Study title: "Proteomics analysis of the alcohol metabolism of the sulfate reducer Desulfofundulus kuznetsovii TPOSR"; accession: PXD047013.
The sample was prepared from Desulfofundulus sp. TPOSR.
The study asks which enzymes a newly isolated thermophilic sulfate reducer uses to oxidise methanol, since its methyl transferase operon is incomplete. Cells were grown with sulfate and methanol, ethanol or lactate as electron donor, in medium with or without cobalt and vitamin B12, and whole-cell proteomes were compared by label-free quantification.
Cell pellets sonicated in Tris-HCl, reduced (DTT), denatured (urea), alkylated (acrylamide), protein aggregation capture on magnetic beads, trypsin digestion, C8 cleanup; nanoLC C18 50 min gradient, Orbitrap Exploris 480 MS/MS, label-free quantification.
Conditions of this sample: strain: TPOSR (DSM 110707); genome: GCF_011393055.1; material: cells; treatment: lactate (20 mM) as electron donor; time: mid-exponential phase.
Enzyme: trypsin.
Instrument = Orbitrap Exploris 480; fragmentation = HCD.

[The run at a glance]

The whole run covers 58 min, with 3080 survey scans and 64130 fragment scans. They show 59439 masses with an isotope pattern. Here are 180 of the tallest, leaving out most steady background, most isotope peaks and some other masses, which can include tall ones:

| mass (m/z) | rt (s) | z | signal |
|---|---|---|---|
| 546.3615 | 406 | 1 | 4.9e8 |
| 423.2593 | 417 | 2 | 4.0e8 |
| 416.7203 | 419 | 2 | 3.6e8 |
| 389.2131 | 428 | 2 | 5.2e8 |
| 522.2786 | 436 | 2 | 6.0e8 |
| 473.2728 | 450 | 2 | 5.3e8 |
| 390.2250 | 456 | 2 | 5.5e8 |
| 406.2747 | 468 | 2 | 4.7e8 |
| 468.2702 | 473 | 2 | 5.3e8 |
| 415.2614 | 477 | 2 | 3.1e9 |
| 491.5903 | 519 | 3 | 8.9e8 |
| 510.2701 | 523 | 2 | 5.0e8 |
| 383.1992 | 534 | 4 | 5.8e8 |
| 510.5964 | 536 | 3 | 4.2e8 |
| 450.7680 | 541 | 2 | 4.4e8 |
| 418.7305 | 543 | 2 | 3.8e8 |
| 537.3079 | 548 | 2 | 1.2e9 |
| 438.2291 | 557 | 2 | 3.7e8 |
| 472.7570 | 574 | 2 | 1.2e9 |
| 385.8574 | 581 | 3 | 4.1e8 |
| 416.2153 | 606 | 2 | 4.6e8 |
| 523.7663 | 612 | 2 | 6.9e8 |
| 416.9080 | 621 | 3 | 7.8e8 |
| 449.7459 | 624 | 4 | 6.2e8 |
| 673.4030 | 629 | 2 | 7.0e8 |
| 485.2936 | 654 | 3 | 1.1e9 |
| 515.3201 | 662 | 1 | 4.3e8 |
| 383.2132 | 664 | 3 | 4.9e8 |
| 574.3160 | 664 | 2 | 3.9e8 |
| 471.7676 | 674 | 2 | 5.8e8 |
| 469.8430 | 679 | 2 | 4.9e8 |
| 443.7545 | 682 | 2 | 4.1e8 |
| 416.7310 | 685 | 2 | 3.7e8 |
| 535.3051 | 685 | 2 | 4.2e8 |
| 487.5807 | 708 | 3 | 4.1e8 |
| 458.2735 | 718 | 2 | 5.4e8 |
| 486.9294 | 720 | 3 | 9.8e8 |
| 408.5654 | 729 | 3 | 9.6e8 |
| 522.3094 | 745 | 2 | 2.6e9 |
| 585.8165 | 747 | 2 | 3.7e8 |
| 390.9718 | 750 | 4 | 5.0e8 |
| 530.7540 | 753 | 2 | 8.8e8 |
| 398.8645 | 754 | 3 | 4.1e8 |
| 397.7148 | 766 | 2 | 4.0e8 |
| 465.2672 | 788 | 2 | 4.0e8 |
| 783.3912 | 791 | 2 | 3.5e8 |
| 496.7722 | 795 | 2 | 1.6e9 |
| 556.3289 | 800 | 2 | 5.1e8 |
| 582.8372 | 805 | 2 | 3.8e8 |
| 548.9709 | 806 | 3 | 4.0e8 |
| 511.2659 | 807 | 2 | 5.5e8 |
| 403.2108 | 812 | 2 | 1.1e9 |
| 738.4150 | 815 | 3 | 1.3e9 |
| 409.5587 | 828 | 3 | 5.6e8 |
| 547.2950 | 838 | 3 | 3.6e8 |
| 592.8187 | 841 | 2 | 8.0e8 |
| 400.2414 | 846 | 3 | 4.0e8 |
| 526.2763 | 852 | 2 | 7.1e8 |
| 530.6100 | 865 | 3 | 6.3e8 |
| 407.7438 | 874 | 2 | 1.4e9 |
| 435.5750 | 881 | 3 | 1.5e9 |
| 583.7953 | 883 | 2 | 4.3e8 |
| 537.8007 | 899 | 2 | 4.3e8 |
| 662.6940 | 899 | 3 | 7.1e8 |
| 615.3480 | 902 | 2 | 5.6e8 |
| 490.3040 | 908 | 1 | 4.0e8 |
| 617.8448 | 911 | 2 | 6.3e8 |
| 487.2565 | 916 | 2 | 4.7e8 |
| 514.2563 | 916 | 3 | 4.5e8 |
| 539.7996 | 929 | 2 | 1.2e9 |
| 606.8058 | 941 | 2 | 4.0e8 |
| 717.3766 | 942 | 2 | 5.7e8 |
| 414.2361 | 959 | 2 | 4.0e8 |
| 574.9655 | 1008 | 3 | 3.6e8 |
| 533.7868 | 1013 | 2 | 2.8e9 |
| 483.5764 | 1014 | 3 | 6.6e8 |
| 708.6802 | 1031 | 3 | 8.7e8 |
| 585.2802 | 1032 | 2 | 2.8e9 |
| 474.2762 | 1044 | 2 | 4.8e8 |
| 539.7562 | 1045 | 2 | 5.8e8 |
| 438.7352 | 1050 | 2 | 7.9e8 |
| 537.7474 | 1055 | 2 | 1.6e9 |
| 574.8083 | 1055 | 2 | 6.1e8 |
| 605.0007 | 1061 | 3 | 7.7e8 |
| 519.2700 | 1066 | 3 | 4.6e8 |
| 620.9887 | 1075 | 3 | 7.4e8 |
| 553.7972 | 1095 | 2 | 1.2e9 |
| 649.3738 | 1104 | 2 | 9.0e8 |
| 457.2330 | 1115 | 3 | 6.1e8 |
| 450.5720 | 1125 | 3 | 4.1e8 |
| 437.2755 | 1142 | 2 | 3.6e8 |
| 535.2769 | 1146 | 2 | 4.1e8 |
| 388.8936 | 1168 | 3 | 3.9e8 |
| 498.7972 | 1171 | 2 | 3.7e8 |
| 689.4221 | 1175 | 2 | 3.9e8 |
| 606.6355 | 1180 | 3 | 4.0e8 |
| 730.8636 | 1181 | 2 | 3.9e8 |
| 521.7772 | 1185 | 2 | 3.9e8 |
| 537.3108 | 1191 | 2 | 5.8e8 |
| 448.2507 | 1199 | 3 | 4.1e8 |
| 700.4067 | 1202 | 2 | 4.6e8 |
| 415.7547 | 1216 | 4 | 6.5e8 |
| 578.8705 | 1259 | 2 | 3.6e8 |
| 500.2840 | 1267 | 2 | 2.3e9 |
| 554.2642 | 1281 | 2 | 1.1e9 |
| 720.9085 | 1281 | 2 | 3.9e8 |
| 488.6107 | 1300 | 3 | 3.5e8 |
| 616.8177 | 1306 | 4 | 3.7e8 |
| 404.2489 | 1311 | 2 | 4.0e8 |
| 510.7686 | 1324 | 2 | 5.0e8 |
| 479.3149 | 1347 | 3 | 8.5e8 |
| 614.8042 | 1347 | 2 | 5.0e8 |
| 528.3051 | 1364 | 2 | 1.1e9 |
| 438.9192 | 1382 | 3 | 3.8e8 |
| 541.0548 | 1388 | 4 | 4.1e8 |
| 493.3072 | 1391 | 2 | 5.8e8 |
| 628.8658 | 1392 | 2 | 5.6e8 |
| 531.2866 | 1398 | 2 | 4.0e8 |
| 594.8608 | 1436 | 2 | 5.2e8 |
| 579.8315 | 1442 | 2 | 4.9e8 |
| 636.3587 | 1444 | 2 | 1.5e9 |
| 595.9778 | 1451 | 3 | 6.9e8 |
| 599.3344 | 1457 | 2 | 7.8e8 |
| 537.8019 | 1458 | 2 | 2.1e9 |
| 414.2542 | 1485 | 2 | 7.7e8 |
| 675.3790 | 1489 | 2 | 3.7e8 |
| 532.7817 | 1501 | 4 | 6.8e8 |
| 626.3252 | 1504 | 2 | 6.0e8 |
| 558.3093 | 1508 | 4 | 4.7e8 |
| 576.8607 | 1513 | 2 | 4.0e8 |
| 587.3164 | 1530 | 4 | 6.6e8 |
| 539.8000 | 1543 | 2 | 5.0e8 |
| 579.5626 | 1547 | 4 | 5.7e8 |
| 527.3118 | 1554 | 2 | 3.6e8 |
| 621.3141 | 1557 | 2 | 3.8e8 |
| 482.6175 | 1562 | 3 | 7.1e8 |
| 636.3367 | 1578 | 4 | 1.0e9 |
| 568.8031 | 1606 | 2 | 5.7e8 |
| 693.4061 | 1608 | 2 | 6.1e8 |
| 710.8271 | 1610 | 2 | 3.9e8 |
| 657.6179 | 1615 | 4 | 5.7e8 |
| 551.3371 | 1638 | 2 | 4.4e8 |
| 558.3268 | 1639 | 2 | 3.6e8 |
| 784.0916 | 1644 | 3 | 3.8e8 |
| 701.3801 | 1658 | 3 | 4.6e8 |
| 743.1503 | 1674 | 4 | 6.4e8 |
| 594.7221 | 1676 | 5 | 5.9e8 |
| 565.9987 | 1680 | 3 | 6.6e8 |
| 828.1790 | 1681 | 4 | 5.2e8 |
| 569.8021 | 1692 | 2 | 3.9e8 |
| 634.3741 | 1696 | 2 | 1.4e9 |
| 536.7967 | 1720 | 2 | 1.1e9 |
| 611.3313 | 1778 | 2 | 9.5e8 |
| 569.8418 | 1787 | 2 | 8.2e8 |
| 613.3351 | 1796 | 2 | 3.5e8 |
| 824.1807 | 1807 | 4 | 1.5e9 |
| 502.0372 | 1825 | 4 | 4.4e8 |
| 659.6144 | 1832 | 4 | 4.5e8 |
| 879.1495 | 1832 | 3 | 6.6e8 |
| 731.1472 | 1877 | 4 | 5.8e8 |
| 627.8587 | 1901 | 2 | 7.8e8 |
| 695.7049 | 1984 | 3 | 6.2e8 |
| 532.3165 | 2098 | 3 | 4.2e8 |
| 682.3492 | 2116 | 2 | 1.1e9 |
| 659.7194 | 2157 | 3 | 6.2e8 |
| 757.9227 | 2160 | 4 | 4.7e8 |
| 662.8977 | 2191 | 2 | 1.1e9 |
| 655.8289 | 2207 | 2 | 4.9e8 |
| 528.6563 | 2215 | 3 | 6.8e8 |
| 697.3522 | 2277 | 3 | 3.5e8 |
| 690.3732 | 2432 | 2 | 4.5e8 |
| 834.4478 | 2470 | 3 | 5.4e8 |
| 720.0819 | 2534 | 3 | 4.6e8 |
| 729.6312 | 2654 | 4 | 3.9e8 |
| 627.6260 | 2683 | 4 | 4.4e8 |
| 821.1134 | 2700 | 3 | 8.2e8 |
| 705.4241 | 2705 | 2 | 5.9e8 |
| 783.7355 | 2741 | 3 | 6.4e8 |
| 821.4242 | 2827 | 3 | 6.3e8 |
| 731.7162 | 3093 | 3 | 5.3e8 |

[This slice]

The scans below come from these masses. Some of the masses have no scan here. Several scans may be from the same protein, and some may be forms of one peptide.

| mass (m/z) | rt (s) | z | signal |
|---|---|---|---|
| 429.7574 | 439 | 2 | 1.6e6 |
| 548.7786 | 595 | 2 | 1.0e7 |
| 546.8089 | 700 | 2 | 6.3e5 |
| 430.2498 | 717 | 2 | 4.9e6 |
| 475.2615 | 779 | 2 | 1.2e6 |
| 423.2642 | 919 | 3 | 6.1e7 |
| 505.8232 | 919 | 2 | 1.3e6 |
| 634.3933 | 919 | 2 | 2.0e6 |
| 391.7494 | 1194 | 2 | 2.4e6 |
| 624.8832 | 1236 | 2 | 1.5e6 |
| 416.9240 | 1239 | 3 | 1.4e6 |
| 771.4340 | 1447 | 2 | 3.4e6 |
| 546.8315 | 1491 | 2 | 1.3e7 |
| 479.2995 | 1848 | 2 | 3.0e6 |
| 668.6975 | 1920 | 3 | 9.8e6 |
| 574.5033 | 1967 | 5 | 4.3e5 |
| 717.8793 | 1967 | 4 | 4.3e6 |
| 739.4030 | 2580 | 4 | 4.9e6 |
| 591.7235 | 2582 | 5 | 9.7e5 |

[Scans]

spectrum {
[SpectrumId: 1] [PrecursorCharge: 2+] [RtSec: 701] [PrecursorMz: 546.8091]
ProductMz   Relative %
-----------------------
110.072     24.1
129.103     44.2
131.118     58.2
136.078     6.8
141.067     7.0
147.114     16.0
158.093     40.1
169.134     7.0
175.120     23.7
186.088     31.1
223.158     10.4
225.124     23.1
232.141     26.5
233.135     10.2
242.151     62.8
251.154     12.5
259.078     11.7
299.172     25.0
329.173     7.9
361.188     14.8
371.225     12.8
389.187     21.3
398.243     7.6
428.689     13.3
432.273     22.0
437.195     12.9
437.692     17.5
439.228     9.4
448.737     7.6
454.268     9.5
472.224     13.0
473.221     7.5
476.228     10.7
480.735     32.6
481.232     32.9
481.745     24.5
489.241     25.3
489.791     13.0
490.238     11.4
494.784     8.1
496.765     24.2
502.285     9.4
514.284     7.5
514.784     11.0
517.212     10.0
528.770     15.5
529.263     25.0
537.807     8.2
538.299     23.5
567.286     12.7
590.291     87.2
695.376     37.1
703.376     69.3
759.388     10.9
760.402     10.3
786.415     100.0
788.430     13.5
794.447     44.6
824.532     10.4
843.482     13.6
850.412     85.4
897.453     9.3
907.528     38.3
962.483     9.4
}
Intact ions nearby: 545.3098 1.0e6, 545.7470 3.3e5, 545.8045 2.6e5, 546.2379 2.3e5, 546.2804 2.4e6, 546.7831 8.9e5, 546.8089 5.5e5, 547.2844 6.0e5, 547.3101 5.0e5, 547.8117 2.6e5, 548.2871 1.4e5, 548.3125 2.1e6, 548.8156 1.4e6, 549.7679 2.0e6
Explained peaks: y1 +K 147.114; y3 +YE 439.228; y4 +Q 567.286; y5 +K 695.376; y6 +V 794.447; y7 +L 907.528; y7++ 454.268; y8++ +A 489.791; b2 +NA 186.088; b3 +L 299.172; b4 +V 398.243; y1-H2O 129.103; a2 158.093; precursor-H2O++ 537.807; precursor-NH3++ 538.299; immonium Y 136.078
Peptide call: NALVKQYEK [99%]
From: ATP-dependent Clp protease ATP-binding subunit ClpX (clpX, A0A1M6IYF7, Desulfofundulus thermosubterraneus)
Another precursor seems to contribute: LQM(ox)ITQEGR, charge 2, m/z 546.28; its peaks: y1 175.120; y2 232.141; b2 242.151; y3 361.188; b3 389.187; y5 590.291; y6 703.376; y7 850.412

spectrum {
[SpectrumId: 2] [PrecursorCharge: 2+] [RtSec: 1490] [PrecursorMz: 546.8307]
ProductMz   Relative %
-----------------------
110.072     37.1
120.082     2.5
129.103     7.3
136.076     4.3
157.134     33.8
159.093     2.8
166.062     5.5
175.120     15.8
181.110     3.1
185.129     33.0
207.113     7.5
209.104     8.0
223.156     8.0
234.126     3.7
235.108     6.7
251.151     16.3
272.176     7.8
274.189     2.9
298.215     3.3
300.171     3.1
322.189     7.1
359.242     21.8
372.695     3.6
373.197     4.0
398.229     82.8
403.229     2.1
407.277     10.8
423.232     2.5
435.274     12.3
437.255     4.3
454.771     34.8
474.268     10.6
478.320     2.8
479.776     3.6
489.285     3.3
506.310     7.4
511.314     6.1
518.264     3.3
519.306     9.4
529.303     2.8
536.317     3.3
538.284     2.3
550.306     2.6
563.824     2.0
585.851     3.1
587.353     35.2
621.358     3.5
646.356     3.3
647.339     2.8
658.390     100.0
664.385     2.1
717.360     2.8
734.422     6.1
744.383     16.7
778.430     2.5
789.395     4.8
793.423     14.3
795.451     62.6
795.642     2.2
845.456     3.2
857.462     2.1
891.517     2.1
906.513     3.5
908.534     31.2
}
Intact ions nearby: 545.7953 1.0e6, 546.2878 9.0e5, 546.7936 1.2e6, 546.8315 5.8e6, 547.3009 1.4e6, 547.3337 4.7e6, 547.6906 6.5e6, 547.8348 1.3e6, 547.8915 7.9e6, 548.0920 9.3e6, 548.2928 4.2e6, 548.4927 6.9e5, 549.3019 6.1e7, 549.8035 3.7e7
Explained peaks: y1 +R 175.120; y3 +LA 359.242; y4 +D 474.268; y5 +L 587.353; y6 +A 658.390; y7 +H 795.451; y7++ 398.229; y8 +L 908.534; y8++ 454.771; y9++ +L 511.314; b2 +AL 185.129; b3 +L 298.215; b4 +H 435.274; b5 +A 506.310; b7 +LD 734.422; y7-NH3 778.430; a2 157.134; a4 407.277; int. HA-CO 181.110; int. HA 209.104; int. LH-CO 223.156; int. LH 251.151; int. LHA 322.189; immonium H 110.072
Peptide call: ALLHALDLAR [99%]
From: Cobalt-precorrin 5A acetaldehyde-lyase (SAMN02745219_00951, A0A1M6DK56, Desulfofundulus thermosubterraneus)

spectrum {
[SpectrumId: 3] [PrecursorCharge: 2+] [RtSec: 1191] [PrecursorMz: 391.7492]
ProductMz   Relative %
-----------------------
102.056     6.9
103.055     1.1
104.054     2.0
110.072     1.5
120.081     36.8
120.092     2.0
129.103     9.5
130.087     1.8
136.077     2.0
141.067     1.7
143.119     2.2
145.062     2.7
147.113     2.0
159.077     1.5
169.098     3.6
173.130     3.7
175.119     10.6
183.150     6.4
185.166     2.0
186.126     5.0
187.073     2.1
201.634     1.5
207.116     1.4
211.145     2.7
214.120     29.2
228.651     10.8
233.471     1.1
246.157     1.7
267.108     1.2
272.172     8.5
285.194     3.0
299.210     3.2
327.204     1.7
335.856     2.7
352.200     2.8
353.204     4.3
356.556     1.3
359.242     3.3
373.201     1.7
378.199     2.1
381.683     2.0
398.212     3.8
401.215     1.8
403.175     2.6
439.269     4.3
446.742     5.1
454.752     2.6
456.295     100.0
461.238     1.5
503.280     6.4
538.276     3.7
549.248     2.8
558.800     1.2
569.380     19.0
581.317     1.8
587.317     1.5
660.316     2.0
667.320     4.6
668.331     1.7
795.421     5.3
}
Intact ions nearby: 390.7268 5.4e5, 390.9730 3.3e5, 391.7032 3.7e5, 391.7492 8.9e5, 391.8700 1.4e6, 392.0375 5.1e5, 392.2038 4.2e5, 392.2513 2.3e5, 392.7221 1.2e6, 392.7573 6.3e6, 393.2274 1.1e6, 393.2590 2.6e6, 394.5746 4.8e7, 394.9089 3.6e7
Explained peaks: y1 +R 175.119; y2 +A 246.157; y3 +I 359.242; y4 +P 456.295; y4++ 228.651; y5 +L 569.380; y5++ 285.194; b3 +AAA 214.120; b4 +L 327.204; y4-NH3 439.269; a3 186.126; a4 299.210; int. LP-CO 183.150; int. LP 211.145
Peptide call: AAALPIAR [98%]
From: IS200/IS605 family element transposase accessory protein TnpB (GFC01_09270, A0A6N7ITM3, Desulfofundulus thermobenzoicus)

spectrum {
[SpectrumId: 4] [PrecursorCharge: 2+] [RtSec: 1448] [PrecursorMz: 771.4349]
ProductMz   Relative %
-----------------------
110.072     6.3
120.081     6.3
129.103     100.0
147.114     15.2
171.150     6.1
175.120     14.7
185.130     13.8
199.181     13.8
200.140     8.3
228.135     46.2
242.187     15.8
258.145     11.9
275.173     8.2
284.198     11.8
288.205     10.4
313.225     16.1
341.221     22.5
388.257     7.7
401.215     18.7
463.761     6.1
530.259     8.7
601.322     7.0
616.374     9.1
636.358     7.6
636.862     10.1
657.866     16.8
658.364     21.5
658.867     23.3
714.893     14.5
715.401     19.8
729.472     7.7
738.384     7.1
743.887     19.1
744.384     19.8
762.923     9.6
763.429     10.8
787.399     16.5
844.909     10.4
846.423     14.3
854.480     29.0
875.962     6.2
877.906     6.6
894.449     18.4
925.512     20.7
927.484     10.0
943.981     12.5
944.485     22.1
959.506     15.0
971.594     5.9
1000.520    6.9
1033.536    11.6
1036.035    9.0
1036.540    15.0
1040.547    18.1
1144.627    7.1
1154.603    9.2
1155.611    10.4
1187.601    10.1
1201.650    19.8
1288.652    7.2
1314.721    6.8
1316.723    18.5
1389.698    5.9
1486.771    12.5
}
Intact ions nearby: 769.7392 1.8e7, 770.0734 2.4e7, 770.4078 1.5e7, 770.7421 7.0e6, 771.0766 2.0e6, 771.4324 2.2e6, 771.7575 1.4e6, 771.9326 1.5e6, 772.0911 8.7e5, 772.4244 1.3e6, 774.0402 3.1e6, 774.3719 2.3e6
Explained peaks: y1 +K 147.114; y2 +Q 275.173; y3 +L 388.257; y5 +VE 616.374; y7 +DD 846.423; y8 +I 959.506; y10 +GK 1144.627; y11 +G 1201.650; y11++ 601.322; y12 +L 1314.721; y12++ 657.866; y13++ +N 714.893; b2 +IN 228.135; b3 +L 341.221; b11 1154.603; y1-H2O 129.103; y2-NH3 258.145; a2 200.140; a3 313.225; precursor-NH3++ 762.923; y12++ 13C 658.364; y12++ 13C2 658.867; y13++ 13C 715.401; precursor-NH3++ 13C 763.429; b11 13C 1155.611
Peptide call: INLGGKIDDVELQK [99%]
From: ATP-dependent Clp protease ATP-binding subunit ClpX (clpX, A0A1M6IYF7, Desulfofundulus thermosubterraneus)

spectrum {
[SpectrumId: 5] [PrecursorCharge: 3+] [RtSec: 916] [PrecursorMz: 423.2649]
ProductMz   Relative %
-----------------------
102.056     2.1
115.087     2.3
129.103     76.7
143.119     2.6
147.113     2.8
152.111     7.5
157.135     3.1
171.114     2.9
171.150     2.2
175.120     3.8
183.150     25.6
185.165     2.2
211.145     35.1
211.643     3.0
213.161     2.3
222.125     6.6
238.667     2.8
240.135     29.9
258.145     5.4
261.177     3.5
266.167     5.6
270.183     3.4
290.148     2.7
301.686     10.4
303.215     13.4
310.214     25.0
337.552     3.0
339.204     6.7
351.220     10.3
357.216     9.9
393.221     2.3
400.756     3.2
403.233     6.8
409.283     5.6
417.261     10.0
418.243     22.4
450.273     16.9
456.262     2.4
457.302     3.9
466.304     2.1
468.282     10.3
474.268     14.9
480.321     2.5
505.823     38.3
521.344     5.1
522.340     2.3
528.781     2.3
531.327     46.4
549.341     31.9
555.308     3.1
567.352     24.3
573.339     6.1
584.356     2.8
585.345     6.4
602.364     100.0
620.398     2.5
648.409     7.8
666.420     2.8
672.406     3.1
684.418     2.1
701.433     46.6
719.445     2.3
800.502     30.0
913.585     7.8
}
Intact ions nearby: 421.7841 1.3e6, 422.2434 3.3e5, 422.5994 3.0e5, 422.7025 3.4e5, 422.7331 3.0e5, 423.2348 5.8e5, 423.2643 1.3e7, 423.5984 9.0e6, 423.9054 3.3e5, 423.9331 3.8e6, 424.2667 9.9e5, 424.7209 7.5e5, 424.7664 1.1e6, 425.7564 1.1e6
Explained peaks: y1 +K 147.113; y2 +R 303.215; y2++ 152.111; y3 +D 418.243; y4 +L 531.327; y4++ 266.167; y5 +A 602.364; y5++ 301.686; y6 +V 701.433; y6++ 351.220; y7 +V 800.502; y7++ 400.756; y8 +L 913.585; y8++ 457.302; y9++ +P 505.823; y9+++ 337.552; b2 +EK 258.145; b4 +PL 468.282; b5 +V 567.352; b6 +V 666.420; y1-H2O 129.103; y5-H2O 584.356; b2-H2O 240.135; b4-H2O 450.273; b5-H2O 549.341; b6-H2O 648.409; b7-H2O 719.445; a1 102.056; precursor-H2O+++ 417.261; int. VA-CO 143.119; int. VA 171.114; int. PL-CO 183.150; int. LV-CO 185.165; int. PL 211.145; int. LV 213.161; int. VVA 270.183; int. PLV 310.214; int. PLVV 409.283; int. PLVVA 480.321
Peptide call: EKPLVVALDRK [99%]
From: ATP-dependent Clp protease ATP-binding subunit ClpX (clpX, A0A1M6IYF7, Desulfofundulus thermosubterraneus)

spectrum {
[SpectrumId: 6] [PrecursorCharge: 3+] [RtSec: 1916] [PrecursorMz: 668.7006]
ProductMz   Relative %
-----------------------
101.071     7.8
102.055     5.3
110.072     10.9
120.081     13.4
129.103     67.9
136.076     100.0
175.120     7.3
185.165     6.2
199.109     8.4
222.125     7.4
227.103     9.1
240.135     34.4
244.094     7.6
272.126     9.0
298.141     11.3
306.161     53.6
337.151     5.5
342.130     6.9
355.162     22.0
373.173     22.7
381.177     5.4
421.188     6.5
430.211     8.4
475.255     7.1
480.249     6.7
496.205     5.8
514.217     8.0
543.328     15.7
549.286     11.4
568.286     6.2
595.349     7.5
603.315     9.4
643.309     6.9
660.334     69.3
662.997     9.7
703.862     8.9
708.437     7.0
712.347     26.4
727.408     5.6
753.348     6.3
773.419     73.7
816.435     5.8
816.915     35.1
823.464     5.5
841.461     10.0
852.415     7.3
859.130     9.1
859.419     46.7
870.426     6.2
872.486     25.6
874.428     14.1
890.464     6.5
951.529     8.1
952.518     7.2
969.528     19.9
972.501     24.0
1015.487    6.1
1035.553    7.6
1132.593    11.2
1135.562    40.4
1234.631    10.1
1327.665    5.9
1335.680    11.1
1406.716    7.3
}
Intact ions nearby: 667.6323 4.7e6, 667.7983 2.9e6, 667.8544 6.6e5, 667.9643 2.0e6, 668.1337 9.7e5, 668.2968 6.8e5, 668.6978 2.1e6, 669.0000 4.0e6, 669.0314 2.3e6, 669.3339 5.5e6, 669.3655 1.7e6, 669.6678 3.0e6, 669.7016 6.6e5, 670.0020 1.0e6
Explained peaks: y4 475.255; y5 +Q 603.315; y6 +G 660.334; y7 +I 773.419; y8 +V 872.486; y9 +Y 1035.553; b8 969.528; b9 +Y 1132.593; y1-H2O 129.103; y6-NH3 643.309; b5-H2O 595.349; b6-H2O 708.437; b7-H2O 823.464; a1 102.055; immonium Q 101.071; immonium Y 136.076
Peptide call: EIKEILDQYVIGQEQAK [90%]
From: ATP-dependent Clp protease ATP-binding subunit ClpX (clpX, A0A1M6IYF7, Desulfofundulus thermosubterraneus)
Another precursor seems to contribute: EKDPEATVYIFYKDMR, charge 3, m/z 669.00; its peaks: y1 175.120; y2 306.161; b3 373.173; y3 421.188; y4 549.286; y5 712.347; y6 859.419; b8 870.426; y7 972.501; y8 1135.562; y9 1234.631; y10 1335.680; y11 1406.716

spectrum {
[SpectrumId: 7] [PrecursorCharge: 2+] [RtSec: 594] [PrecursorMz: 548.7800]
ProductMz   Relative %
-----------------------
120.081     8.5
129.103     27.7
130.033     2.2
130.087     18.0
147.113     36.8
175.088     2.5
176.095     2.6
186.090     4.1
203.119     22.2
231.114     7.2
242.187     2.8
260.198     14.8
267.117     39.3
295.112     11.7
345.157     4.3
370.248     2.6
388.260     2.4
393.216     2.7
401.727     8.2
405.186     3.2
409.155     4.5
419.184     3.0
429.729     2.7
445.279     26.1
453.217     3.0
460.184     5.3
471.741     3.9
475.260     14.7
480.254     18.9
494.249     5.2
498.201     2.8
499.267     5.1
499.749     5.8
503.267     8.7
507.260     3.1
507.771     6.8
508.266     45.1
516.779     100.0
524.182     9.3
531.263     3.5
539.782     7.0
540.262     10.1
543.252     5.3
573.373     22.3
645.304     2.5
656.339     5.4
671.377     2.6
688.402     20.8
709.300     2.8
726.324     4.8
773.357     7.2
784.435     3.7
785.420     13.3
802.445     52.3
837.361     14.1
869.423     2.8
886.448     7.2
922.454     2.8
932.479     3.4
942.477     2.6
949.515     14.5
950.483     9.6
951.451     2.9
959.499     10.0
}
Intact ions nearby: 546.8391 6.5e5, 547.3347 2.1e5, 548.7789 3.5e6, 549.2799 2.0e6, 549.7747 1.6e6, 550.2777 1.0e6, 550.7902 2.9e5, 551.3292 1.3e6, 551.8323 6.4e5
Explained peaks: y1 +K 147.113; y2 +L 260.198; y3 +Q 388.260; y4 +G 445.279; y5 +K 573.373; y6 +D 688.402; y7 +N 802.445; y7++ 401.727; y8 +F 949.515; y8++ 475.260; b2 +M(ox)F 295.112; b3 +N 409.155; b4 +D 524.182; b6 +KG 709.300; b7 +Q 837.361; b7++ 419.184; y1-H2O 129.103; y1-NH3 130.087; y2-H2O 242.187; y3-H2O 370.248; y6-NH3 671.377; y7-H2O 784.435; y7-NH3 785.420; y7-NH3++ 393.216; y8-NH3 932.479; b2-CH4SO 231.114; b3-CH4SO 345.157; b4-CH4SO 460.184; b6-CH4SO 645.304; b7-CH4SO 773.357; b8-CH4SO 886.448; a2 267.117; precursor-CH4SO++ 516.779; precursor-NH3++ 540.262; int. GQ 186.090; immonium F 120.081
Peptide call: M(ox)FNDKGQLK [99%]
From: ATP-dependent Clp protease ATP-binding subunit ClpX (clpX, A0A1M6IYF7, Desulfofundulus thermosubterraneus)

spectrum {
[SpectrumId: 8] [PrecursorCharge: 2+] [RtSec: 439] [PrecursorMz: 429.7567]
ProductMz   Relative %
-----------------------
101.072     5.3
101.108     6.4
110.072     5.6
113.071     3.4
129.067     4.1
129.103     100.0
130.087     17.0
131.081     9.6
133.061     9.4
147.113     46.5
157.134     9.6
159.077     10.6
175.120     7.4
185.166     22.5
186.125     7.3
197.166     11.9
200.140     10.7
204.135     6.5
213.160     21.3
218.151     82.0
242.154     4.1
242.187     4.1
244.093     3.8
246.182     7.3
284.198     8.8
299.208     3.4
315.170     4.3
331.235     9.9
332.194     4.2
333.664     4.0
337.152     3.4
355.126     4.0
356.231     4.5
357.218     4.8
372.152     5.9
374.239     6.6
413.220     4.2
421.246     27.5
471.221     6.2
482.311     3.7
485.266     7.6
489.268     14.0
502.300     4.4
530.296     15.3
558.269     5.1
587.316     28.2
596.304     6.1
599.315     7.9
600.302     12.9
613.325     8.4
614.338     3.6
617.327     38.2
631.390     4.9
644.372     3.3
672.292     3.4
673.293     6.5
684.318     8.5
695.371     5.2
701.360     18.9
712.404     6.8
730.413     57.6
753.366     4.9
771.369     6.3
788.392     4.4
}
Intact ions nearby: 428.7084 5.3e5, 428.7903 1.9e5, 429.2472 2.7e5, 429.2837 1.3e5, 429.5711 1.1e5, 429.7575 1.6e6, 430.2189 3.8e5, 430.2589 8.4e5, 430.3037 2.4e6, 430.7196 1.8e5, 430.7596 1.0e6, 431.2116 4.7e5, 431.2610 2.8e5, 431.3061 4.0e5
Explained peaks: y1 +K 147.113; y2 +V 246.182; y3 +Q 374.239; y4 +D 489.268; y5 +Q 617.327; y6 +L 730.413; b2 +KL 242.187; b5 +QDQ 613.325; b6 +V 712.404; y1-H2O 129.103; y1-NH3 130.087; y3-H2O 356.231; y3-NH3 357.218; y5-H2O 599.315; y5-NH3 600.302; b5-NH3 596.304; b6-NH3 695.371; a1 101.108; precursor-NH3++ 421.246; int. QDQ 372.152; int. QDQV 471.221; immonium Q 101.072
Peptide call: KLQDQVK [99%]
From: ATP-dependent Clp protease ATP-binding subunit ClpX (clpX, A0A1M6IYF7, Desulfofundulus thermosubterraneus)

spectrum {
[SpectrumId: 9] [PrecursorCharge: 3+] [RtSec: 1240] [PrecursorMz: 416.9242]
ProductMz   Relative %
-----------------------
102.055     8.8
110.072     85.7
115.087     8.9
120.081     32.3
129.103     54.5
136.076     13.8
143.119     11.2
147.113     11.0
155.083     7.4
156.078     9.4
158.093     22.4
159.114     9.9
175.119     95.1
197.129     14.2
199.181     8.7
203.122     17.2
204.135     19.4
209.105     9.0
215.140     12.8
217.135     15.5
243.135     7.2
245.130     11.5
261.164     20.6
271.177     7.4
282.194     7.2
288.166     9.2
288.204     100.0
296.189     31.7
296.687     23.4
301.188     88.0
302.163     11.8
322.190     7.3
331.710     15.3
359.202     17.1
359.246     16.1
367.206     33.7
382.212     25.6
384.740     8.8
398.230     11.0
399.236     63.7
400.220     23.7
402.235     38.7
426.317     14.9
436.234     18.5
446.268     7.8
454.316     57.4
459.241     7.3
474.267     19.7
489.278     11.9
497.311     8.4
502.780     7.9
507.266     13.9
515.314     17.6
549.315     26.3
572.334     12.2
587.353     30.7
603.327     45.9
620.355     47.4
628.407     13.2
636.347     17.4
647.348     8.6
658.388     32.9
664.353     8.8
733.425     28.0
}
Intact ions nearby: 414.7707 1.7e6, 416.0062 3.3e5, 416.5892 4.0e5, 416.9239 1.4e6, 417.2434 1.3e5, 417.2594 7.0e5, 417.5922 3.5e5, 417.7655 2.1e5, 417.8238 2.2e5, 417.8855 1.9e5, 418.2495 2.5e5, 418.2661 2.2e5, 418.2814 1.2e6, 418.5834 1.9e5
Against scan 2, the neutral mass is about 156.10 Da heavier. Shared peaks include scan 2's y1, y3, y4, y5, y6 and y7++. Shifted by that mass: that scan's b3 to 454.316 (b4 here).
Explained peaks: y1 +R 175.119; y3 +LA 359.246; y4 +D 474.267; y5 +L 587.353; y6 +A 658.388; y7++ +H 398.230; b4 454.316; b5++ +H 296.189; b6++ +A 331.710; y1-NH3 158.093; a4 426.317; int. LHA 322.190; immonium H 110.072
Peptide call: RALLHALDLAR [99%]
From: Cobalt-precorrin 5A acetaldehyde-lyase (SAMN02745219_00951, A0A1M6DK56, Desulfofundulus thermosubterraneus)

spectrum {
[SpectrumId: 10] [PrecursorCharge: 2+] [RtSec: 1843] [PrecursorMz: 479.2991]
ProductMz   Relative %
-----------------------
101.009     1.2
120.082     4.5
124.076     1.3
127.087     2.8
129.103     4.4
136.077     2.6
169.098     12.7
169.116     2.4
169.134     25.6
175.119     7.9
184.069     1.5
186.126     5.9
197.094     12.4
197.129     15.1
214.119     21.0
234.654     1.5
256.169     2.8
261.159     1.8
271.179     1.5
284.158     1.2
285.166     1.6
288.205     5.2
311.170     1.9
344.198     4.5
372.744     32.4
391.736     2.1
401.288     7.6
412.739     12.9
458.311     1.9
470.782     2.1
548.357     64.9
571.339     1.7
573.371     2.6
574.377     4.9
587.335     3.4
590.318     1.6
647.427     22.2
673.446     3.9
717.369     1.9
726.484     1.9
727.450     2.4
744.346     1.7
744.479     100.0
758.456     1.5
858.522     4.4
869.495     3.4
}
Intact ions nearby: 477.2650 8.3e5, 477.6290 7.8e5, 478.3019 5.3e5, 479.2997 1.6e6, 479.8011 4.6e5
Explained peaks: y1 +R 175.119; y2 +L 288.205; y3 +I 401.288; y4 +F 548.357; y5 +V 647.427; y6 +P 744.479; y6++ 372.744; y7 +N 858.522; b2 +VN 214.119; b3 +P 311.170; y2-NH3 271.179; y6-NH3 727.450; b2-NH3 197.094; a2 186.126; precursor-NH3++ 470.782; int. PV-CO 169.134; int. PV 197.129; int. FI 261.159; int. PVF 344.198; immonium F 120.082
Peptide call: VNPVFILR [99%]
From: Methyl-viologen-reducing hydrogenase, delta subunit (SAMN02745219_00918, A0A1M6DI77, Desulfofundulus thermosubterraneus)

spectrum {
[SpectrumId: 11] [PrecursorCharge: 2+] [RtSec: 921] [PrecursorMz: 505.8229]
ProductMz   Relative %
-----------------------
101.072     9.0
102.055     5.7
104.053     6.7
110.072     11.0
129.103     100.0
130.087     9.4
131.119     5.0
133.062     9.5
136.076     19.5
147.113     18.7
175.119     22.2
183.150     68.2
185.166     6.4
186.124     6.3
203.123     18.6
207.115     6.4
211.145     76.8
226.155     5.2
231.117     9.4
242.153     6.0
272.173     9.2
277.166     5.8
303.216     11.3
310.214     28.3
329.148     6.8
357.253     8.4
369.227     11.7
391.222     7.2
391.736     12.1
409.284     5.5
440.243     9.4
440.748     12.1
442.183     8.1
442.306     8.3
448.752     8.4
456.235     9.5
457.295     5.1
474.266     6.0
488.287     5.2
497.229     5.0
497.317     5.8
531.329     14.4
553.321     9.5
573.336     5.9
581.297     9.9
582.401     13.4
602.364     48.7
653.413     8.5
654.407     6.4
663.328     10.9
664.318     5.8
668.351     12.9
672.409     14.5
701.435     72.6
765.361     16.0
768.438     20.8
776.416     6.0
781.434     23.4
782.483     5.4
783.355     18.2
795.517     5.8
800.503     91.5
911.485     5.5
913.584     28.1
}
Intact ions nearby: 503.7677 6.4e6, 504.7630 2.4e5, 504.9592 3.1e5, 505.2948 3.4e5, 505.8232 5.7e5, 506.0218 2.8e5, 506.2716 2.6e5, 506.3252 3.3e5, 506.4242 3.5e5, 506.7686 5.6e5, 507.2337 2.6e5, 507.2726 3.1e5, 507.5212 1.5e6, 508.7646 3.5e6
Compared with scan 5, this peptide measures about 257.14 Da lighter. Recurring here: that scan's y1, y2, y4, y5, y6, y7, y8 and y8++. Shifted by that mass: scan 5's b4 to 211.145 (b2 here), b5 to 310.214 (b3 here), b6 to 409.284 (b4 here).
Explained peaks: y1 +K 147.113; y2 +R 303.216; y4 +LD 531.329; y5 +A 602.364; y6 +V 701.435; y7 +V 800.503; y8 +L 913.584; y8++ 457.295; b2 +PL 211.145; b3 +V 310.214; b4 +V 409.284; y1-H2O 129.103; y1-NH3 130.087; y7-H2O 782.483; a2 183.150; precursor-NH3++ 497.317
Peptide call: PLVVALDRK [99%]
From: ATP-dependent Clp protease ATP-binding subunit ClpX (clpX, A0A1M6IYF7, Desulfofundulus thermosubterraneus)

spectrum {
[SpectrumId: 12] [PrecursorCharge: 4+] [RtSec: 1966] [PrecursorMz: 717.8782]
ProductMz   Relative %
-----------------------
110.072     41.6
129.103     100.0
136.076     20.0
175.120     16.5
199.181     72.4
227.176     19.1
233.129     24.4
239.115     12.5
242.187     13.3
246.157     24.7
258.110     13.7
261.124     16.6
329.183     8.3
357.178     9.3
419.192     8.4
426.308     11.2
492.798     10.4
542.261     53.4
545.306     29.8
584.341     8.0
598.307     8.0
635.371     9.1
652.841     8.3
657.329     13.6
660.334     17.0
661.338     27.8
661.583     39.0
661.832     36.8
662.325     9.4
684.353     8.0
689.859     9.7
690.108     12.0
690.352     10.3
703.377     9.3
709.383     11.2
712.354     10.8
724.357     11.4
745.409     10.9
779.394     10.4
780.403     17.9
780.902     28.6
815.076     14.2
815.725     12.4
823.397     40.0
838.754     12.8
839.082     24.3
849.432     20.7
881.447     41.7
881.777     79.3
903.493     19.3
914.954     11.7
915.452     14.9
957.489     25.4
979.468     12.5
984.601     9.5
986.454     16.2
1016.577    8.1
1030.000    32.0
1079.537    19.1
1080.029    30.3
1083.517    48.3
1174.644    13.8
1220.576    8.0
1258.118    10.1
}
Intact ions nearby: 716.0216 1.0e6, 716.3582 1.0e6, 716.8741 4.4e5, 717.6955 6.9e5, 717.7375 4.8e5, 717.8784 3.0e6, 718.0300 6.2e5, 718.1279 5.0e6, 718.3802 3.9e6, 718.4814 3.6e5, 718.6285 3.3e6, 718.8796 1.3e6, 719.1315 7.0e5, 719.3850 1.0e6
Explained peaks: y1 +R 175.120; y2 +A 246.157; y5 +GVE(me) 545.306; y6 +D 660.334; y7 +Y 823.397; y8 +Y 986.454; y9 +P 1083.517; y9++ 542.261; y10 +H 1220.576; y12++ +IN 724.357; y13++ +L 780.902; y14++ +H 849.432; y15++ +M 914.954; y16++ +E 979.468; y17++ +T 1030.000; y18++ +V 1079.537; y21+++ +ADV 815.076; y22+++ +A 838.754; y23+++ +K 881.447; y23++++ 661.338; b2 +II 227.176; b4 +KA 426.308; a2 199.181; int. PY-CO 233.129; int. IK 242.187; int. AAD 258.110; int. PY 261.124; int. AADV 357.178; immonium H 110.072; immonium Y 136.076; y23++++ 13C 661.583; y23++++ 13C2 661.832; y22+++ 13C 839.082; y23+++ 13C 881.777; y15++ 13C 915.452
Peptide call: IIKAADVVTEMHLINHPYYDGVE(me)AR [85%]; or other [15%]
From: Cob(I)alamin adenosyltransferase (SAMN02745219_00706, A0A1M6CJS3, Desulfofundulus thermosubterraneus)

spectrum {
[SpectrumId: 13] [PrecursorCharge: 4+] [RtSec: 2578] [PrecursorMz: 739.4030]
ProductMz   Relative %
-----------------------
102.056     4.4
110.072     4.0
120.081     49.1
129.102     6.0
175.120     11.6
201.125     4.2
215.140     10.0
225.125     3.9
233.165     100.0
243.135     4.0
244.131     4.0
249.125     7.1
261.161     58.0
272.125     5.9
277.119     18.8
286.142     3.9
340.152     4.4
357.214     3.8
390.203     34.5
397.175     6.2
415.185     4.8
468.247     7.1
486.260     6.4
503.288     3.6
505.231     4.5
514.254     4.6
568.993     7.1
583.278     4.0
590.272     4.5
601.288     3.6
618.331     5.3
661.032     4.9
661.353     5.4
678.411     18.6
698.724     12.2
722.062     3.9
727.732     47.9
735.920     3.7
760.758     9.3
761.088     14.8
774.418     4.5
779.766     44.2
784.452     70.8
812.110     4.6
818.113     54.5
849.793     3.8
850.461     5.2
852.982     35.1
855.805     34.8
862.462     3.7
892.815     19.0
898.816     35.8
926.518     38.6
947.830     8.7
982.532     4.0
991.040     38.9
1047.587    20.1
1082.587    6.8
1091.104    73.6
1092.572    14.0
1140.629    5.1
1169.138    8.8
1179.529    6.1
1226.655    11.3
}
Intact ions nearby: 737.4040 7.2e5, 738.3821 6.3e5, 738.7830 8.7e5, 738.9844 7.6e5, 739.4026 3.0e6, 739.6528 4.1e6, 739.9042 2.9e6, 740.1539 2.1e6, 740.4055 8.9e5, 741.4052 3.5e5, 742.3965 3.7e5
Explained peaks: y1 +R 175.120; y12++ 678.411; y13++ +D 735.920; y14++ +P 784.452; y15++ +H 852.982; y15+++ 568.993; y16++ +F 926.518; y17++ +E 991.040; y17+++ 661.032; y18++ +L 1047.587; y18+++ 698.724; y19++ +S 1091.104; y19+++ 727.732; y20++ +V 1140.629; y20+++ 760.758; y21++ +G 1169.138; y21+++ 779.766; y22++ +D 1226.655; y22+++ 818.113; y23+++ +L 855.805; y24+++ +E 898.816; y25+++ +F 947.830; b2 +LF 261.161; b3 +E 390.203; b4 +L 503.288; y17-NH3++ 982.532; y19-NH3++ 1082.587; a2 233.165; int. SL 201.125; int. EL-CO 215.140; int. EL-H2O 225.125; int. EL 243.135; int. GVS 244.131; int. FE-CO 249.125; int. DGV 272.125; int. FE 277.119; int. LDG 286.142; int. GVSL 357.214; int. ELDG 415.185; int. FELD 505.231; immonium E 102.056; immonium H 110.072; immonium F 120.081; y20+++ 13C 761.088
Peptide call: LFELDGVSLEFHPDALRTVAQEALKR [99%]
From: ATP-dependent Clp protease ATP-binding subunit ClpX (clpX, A0A1M6IYF7, Desulfofundulus thermosubterraneus)

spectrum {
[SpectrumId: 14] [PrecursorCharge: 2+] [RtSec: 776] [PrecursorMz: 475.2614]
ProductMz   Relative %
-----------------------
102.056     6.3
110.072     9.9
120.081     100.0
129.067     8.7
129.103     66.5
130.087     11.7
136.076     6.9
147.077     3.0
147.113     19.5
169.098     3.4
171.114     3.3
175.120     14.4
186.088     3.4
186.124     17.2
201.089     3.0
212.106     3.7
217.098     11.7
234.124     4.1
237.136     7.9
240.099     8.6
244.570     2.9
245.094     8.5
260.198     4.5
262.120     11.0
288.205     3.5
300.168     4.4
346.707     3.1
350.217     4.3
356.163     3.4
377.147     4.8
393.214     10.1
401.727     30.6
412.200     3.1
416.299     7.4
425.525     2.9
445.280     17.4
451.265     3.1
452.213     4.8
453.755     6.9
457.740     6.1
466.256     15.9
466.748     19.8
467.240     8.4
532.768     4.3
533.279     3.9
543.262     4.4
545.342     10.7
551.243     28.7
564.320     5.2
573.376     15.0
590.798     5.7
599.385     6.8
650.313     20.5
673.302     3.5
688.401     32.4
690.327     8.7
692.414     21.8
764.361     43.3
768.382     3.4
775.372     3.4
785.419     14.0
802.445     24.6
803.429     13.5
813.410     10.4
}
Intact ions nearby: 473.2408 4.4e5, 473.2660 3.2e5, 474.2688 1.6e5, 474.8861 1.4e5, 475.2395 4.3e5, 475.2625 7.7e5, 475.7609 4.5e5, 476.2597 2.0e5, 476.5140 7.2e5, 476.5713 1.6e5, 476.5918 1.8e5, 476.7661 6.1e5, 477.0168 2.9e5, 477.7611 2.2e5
Against scan 7, the neutral mass is about 147.04 Da lighter. The peaks in common include scan 7's y1, y2, y4, y5, y6, y7 and y7++. Shifted by that mass: that scan's b3 to 262.120 (b2 here), b4 to 377.147 (b3 here), b7 to 690.327 (b6 here).
Explained peaks: y1 +K 147.113; y2 +L 260.198; y4 +GQ 445.280; y5 +K 573.376; y6 +D 688.401; y7 +N 802.445; y7++ 401.727; b2 +FN 262.120; b3 +D 377.147; b6 +KGQ 690.327; y1-H2O 129.103; y1-NH3 130.087; y7-NH3 785.419; y7-NH3++ 393.214; b2-NH3 245.094; b6-NH3 673.302; a2 234.124; precursor-H2O++ 466.256; precursor-NH3++ 466.748; int. GQ 186.088; int. KG 186.124; immonium F 120.081
Peptide call: FNDKGQLK [99%]
From: ATP-dependent Clp protease ATP-binding subunit ClpX (clpX, A0A1M6IYF7, Desulfofundulus thermosubterraneus)

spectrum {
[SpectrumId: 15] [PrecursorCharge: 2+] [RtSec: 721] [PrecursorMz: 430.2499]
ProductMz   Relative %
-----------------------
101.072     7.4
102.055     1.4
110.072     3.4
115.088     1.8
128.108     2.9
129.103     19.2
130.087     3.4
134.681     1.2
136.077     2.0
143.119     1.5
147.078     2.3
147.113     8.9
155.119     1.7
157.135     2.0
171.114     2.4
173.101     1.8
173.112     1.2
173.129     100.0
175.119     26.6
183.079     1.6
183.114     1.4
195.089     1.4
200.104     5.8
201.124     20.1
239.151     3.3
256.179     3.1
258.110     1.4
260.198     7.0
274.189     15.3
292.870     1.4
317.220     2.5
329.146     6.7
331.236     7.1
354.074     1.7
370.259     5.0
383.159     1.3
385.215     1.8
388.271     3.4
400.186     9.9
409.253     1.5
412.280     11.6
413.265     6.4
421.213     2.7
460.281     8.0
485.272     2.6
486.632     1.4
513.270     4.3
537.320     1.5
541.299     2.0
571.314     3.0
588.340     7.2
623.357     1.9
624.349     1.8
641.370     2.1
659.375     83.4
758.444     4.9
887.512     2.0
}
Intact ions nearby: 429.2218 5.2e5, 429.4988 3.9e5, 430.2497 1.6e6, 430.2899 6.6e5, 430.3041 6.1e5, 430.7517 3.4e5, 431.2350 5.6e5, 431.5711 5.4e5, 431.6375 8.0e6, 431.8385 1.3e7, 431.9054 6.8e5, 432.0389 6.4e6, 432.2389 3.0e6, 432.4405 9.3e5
Explained peaks: y1 +K 147.113; y2 +L 260.198; y3 +A 331.236; y4 +E 460.281; y5 +Q 588.340; y6 +A 659.375; y7 +V 758.444; b2 +TV 201.124; y1-H2O 129.103; y1-NH3 130.087; y5-NH3 571.314; y6-H2O 641.370; b2-H2O 183.114; a2 173.129; int. VA-CO 143.119; int. VA 171.114; int. AQ 200.104; int. QE 258.110; int. AQE 329.146; int. AQEA 400.186; immonium Q 101.072; immonium E 102.055
Peptide call: TVAQEALK [99%]
From: ATP-dependent Clp protease ATP-binding subunit ClpX (clpX, A0A1M6IYF7, Desulfofundulus thermosubterraneus)

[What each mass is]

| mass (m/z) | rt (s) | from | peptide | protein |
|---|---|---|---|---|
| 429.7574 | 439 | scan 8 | KLQDQVK | clpX |
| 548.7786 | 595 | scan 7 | M(ox)FNDKGQLK | clpX |
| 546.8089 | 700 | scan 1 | NALVKQYEK | clpX |
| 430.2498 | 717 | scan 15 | TVAQEALK | clpX |
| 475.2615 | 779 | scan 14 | FNDKGQLK | clpX |
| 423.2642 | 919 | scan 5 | EKPLVVALDRK | clpX |
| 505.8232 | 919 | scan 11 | PLVVALDRK | clpX |
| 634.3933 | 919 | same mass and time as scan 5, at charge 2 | EKPLVVALDRK | clpX |
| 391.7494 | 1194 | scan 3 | AAALPIAR | IS200/IS605 family element transposase accessory protein TnpB (A0A6N7ITM3) |
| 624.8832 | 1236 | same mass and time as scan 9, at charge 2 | RALLHALDLAR | Cobalt-precorrin 5A acetaldehyde-lyase (A0A1M6DK56) |
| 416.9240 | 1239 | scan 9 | RALLHALDLAR | Cobalt-precorrin 5A acetaldehyde-lyase (A0A1M6DK56) |
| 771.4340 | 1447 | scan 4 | INLGGKIDDVELQK | clpX |
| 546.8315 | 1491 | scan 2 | ALLHALDLAR | Cobalt-precorrin 5A acetaldehyde-lyase (A0A1M6DK56) |
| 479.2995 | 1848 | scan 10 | VNPVFILR | Methyl-viologen-reducing hydrogenase, delta subunit (A0A1M6DI77) |
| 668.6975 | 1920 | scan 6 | EIKEILDQYVIGQEQAK | clpX |
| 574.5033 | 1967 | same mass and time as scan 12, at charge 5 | IIKAADVVTEMHLINHPYYDGVE(me)AR | Cob(I)alamin adenosyltransferase (A0A1M6CJS3) |
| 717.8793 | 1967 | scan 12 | IIKAADVVTEMHLINHPYYDGVE(me)AR | Cob(I)alamin adenosyltransferase (A0A1M6CJS3) |
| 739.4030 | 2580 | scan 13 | LFELDGVSLEFHPDALRTVAQEALKR | clpX |
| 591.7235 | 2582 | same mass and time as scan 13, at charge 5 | LFELDGVSLEFHPDALRTVAQEALKR | clpX |

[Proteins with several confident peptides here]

- Scans 1, 4, 5, 6, 7, 8, 11, 13, 14 and 15: 10 peptides of ATP-dependent Clp protease ATP-binding subunit ClpX (clpX, A0A1M6IYF7, Desulfofundulus thermosubterraneus). These scans cover residues 1-9, 15-21, 63-79, 93-106, 323-357 and 399-409 of its 416 residues.
- Scans 2 and 9: 2 peptides of Cobalt-precorrin 5A acetaldehyde-lyase (SAMN02745219_00951, A0A1M6DK56, Desulfofundulus thermosubterraneus). These scans cover residues 242-252 of its 360 residues.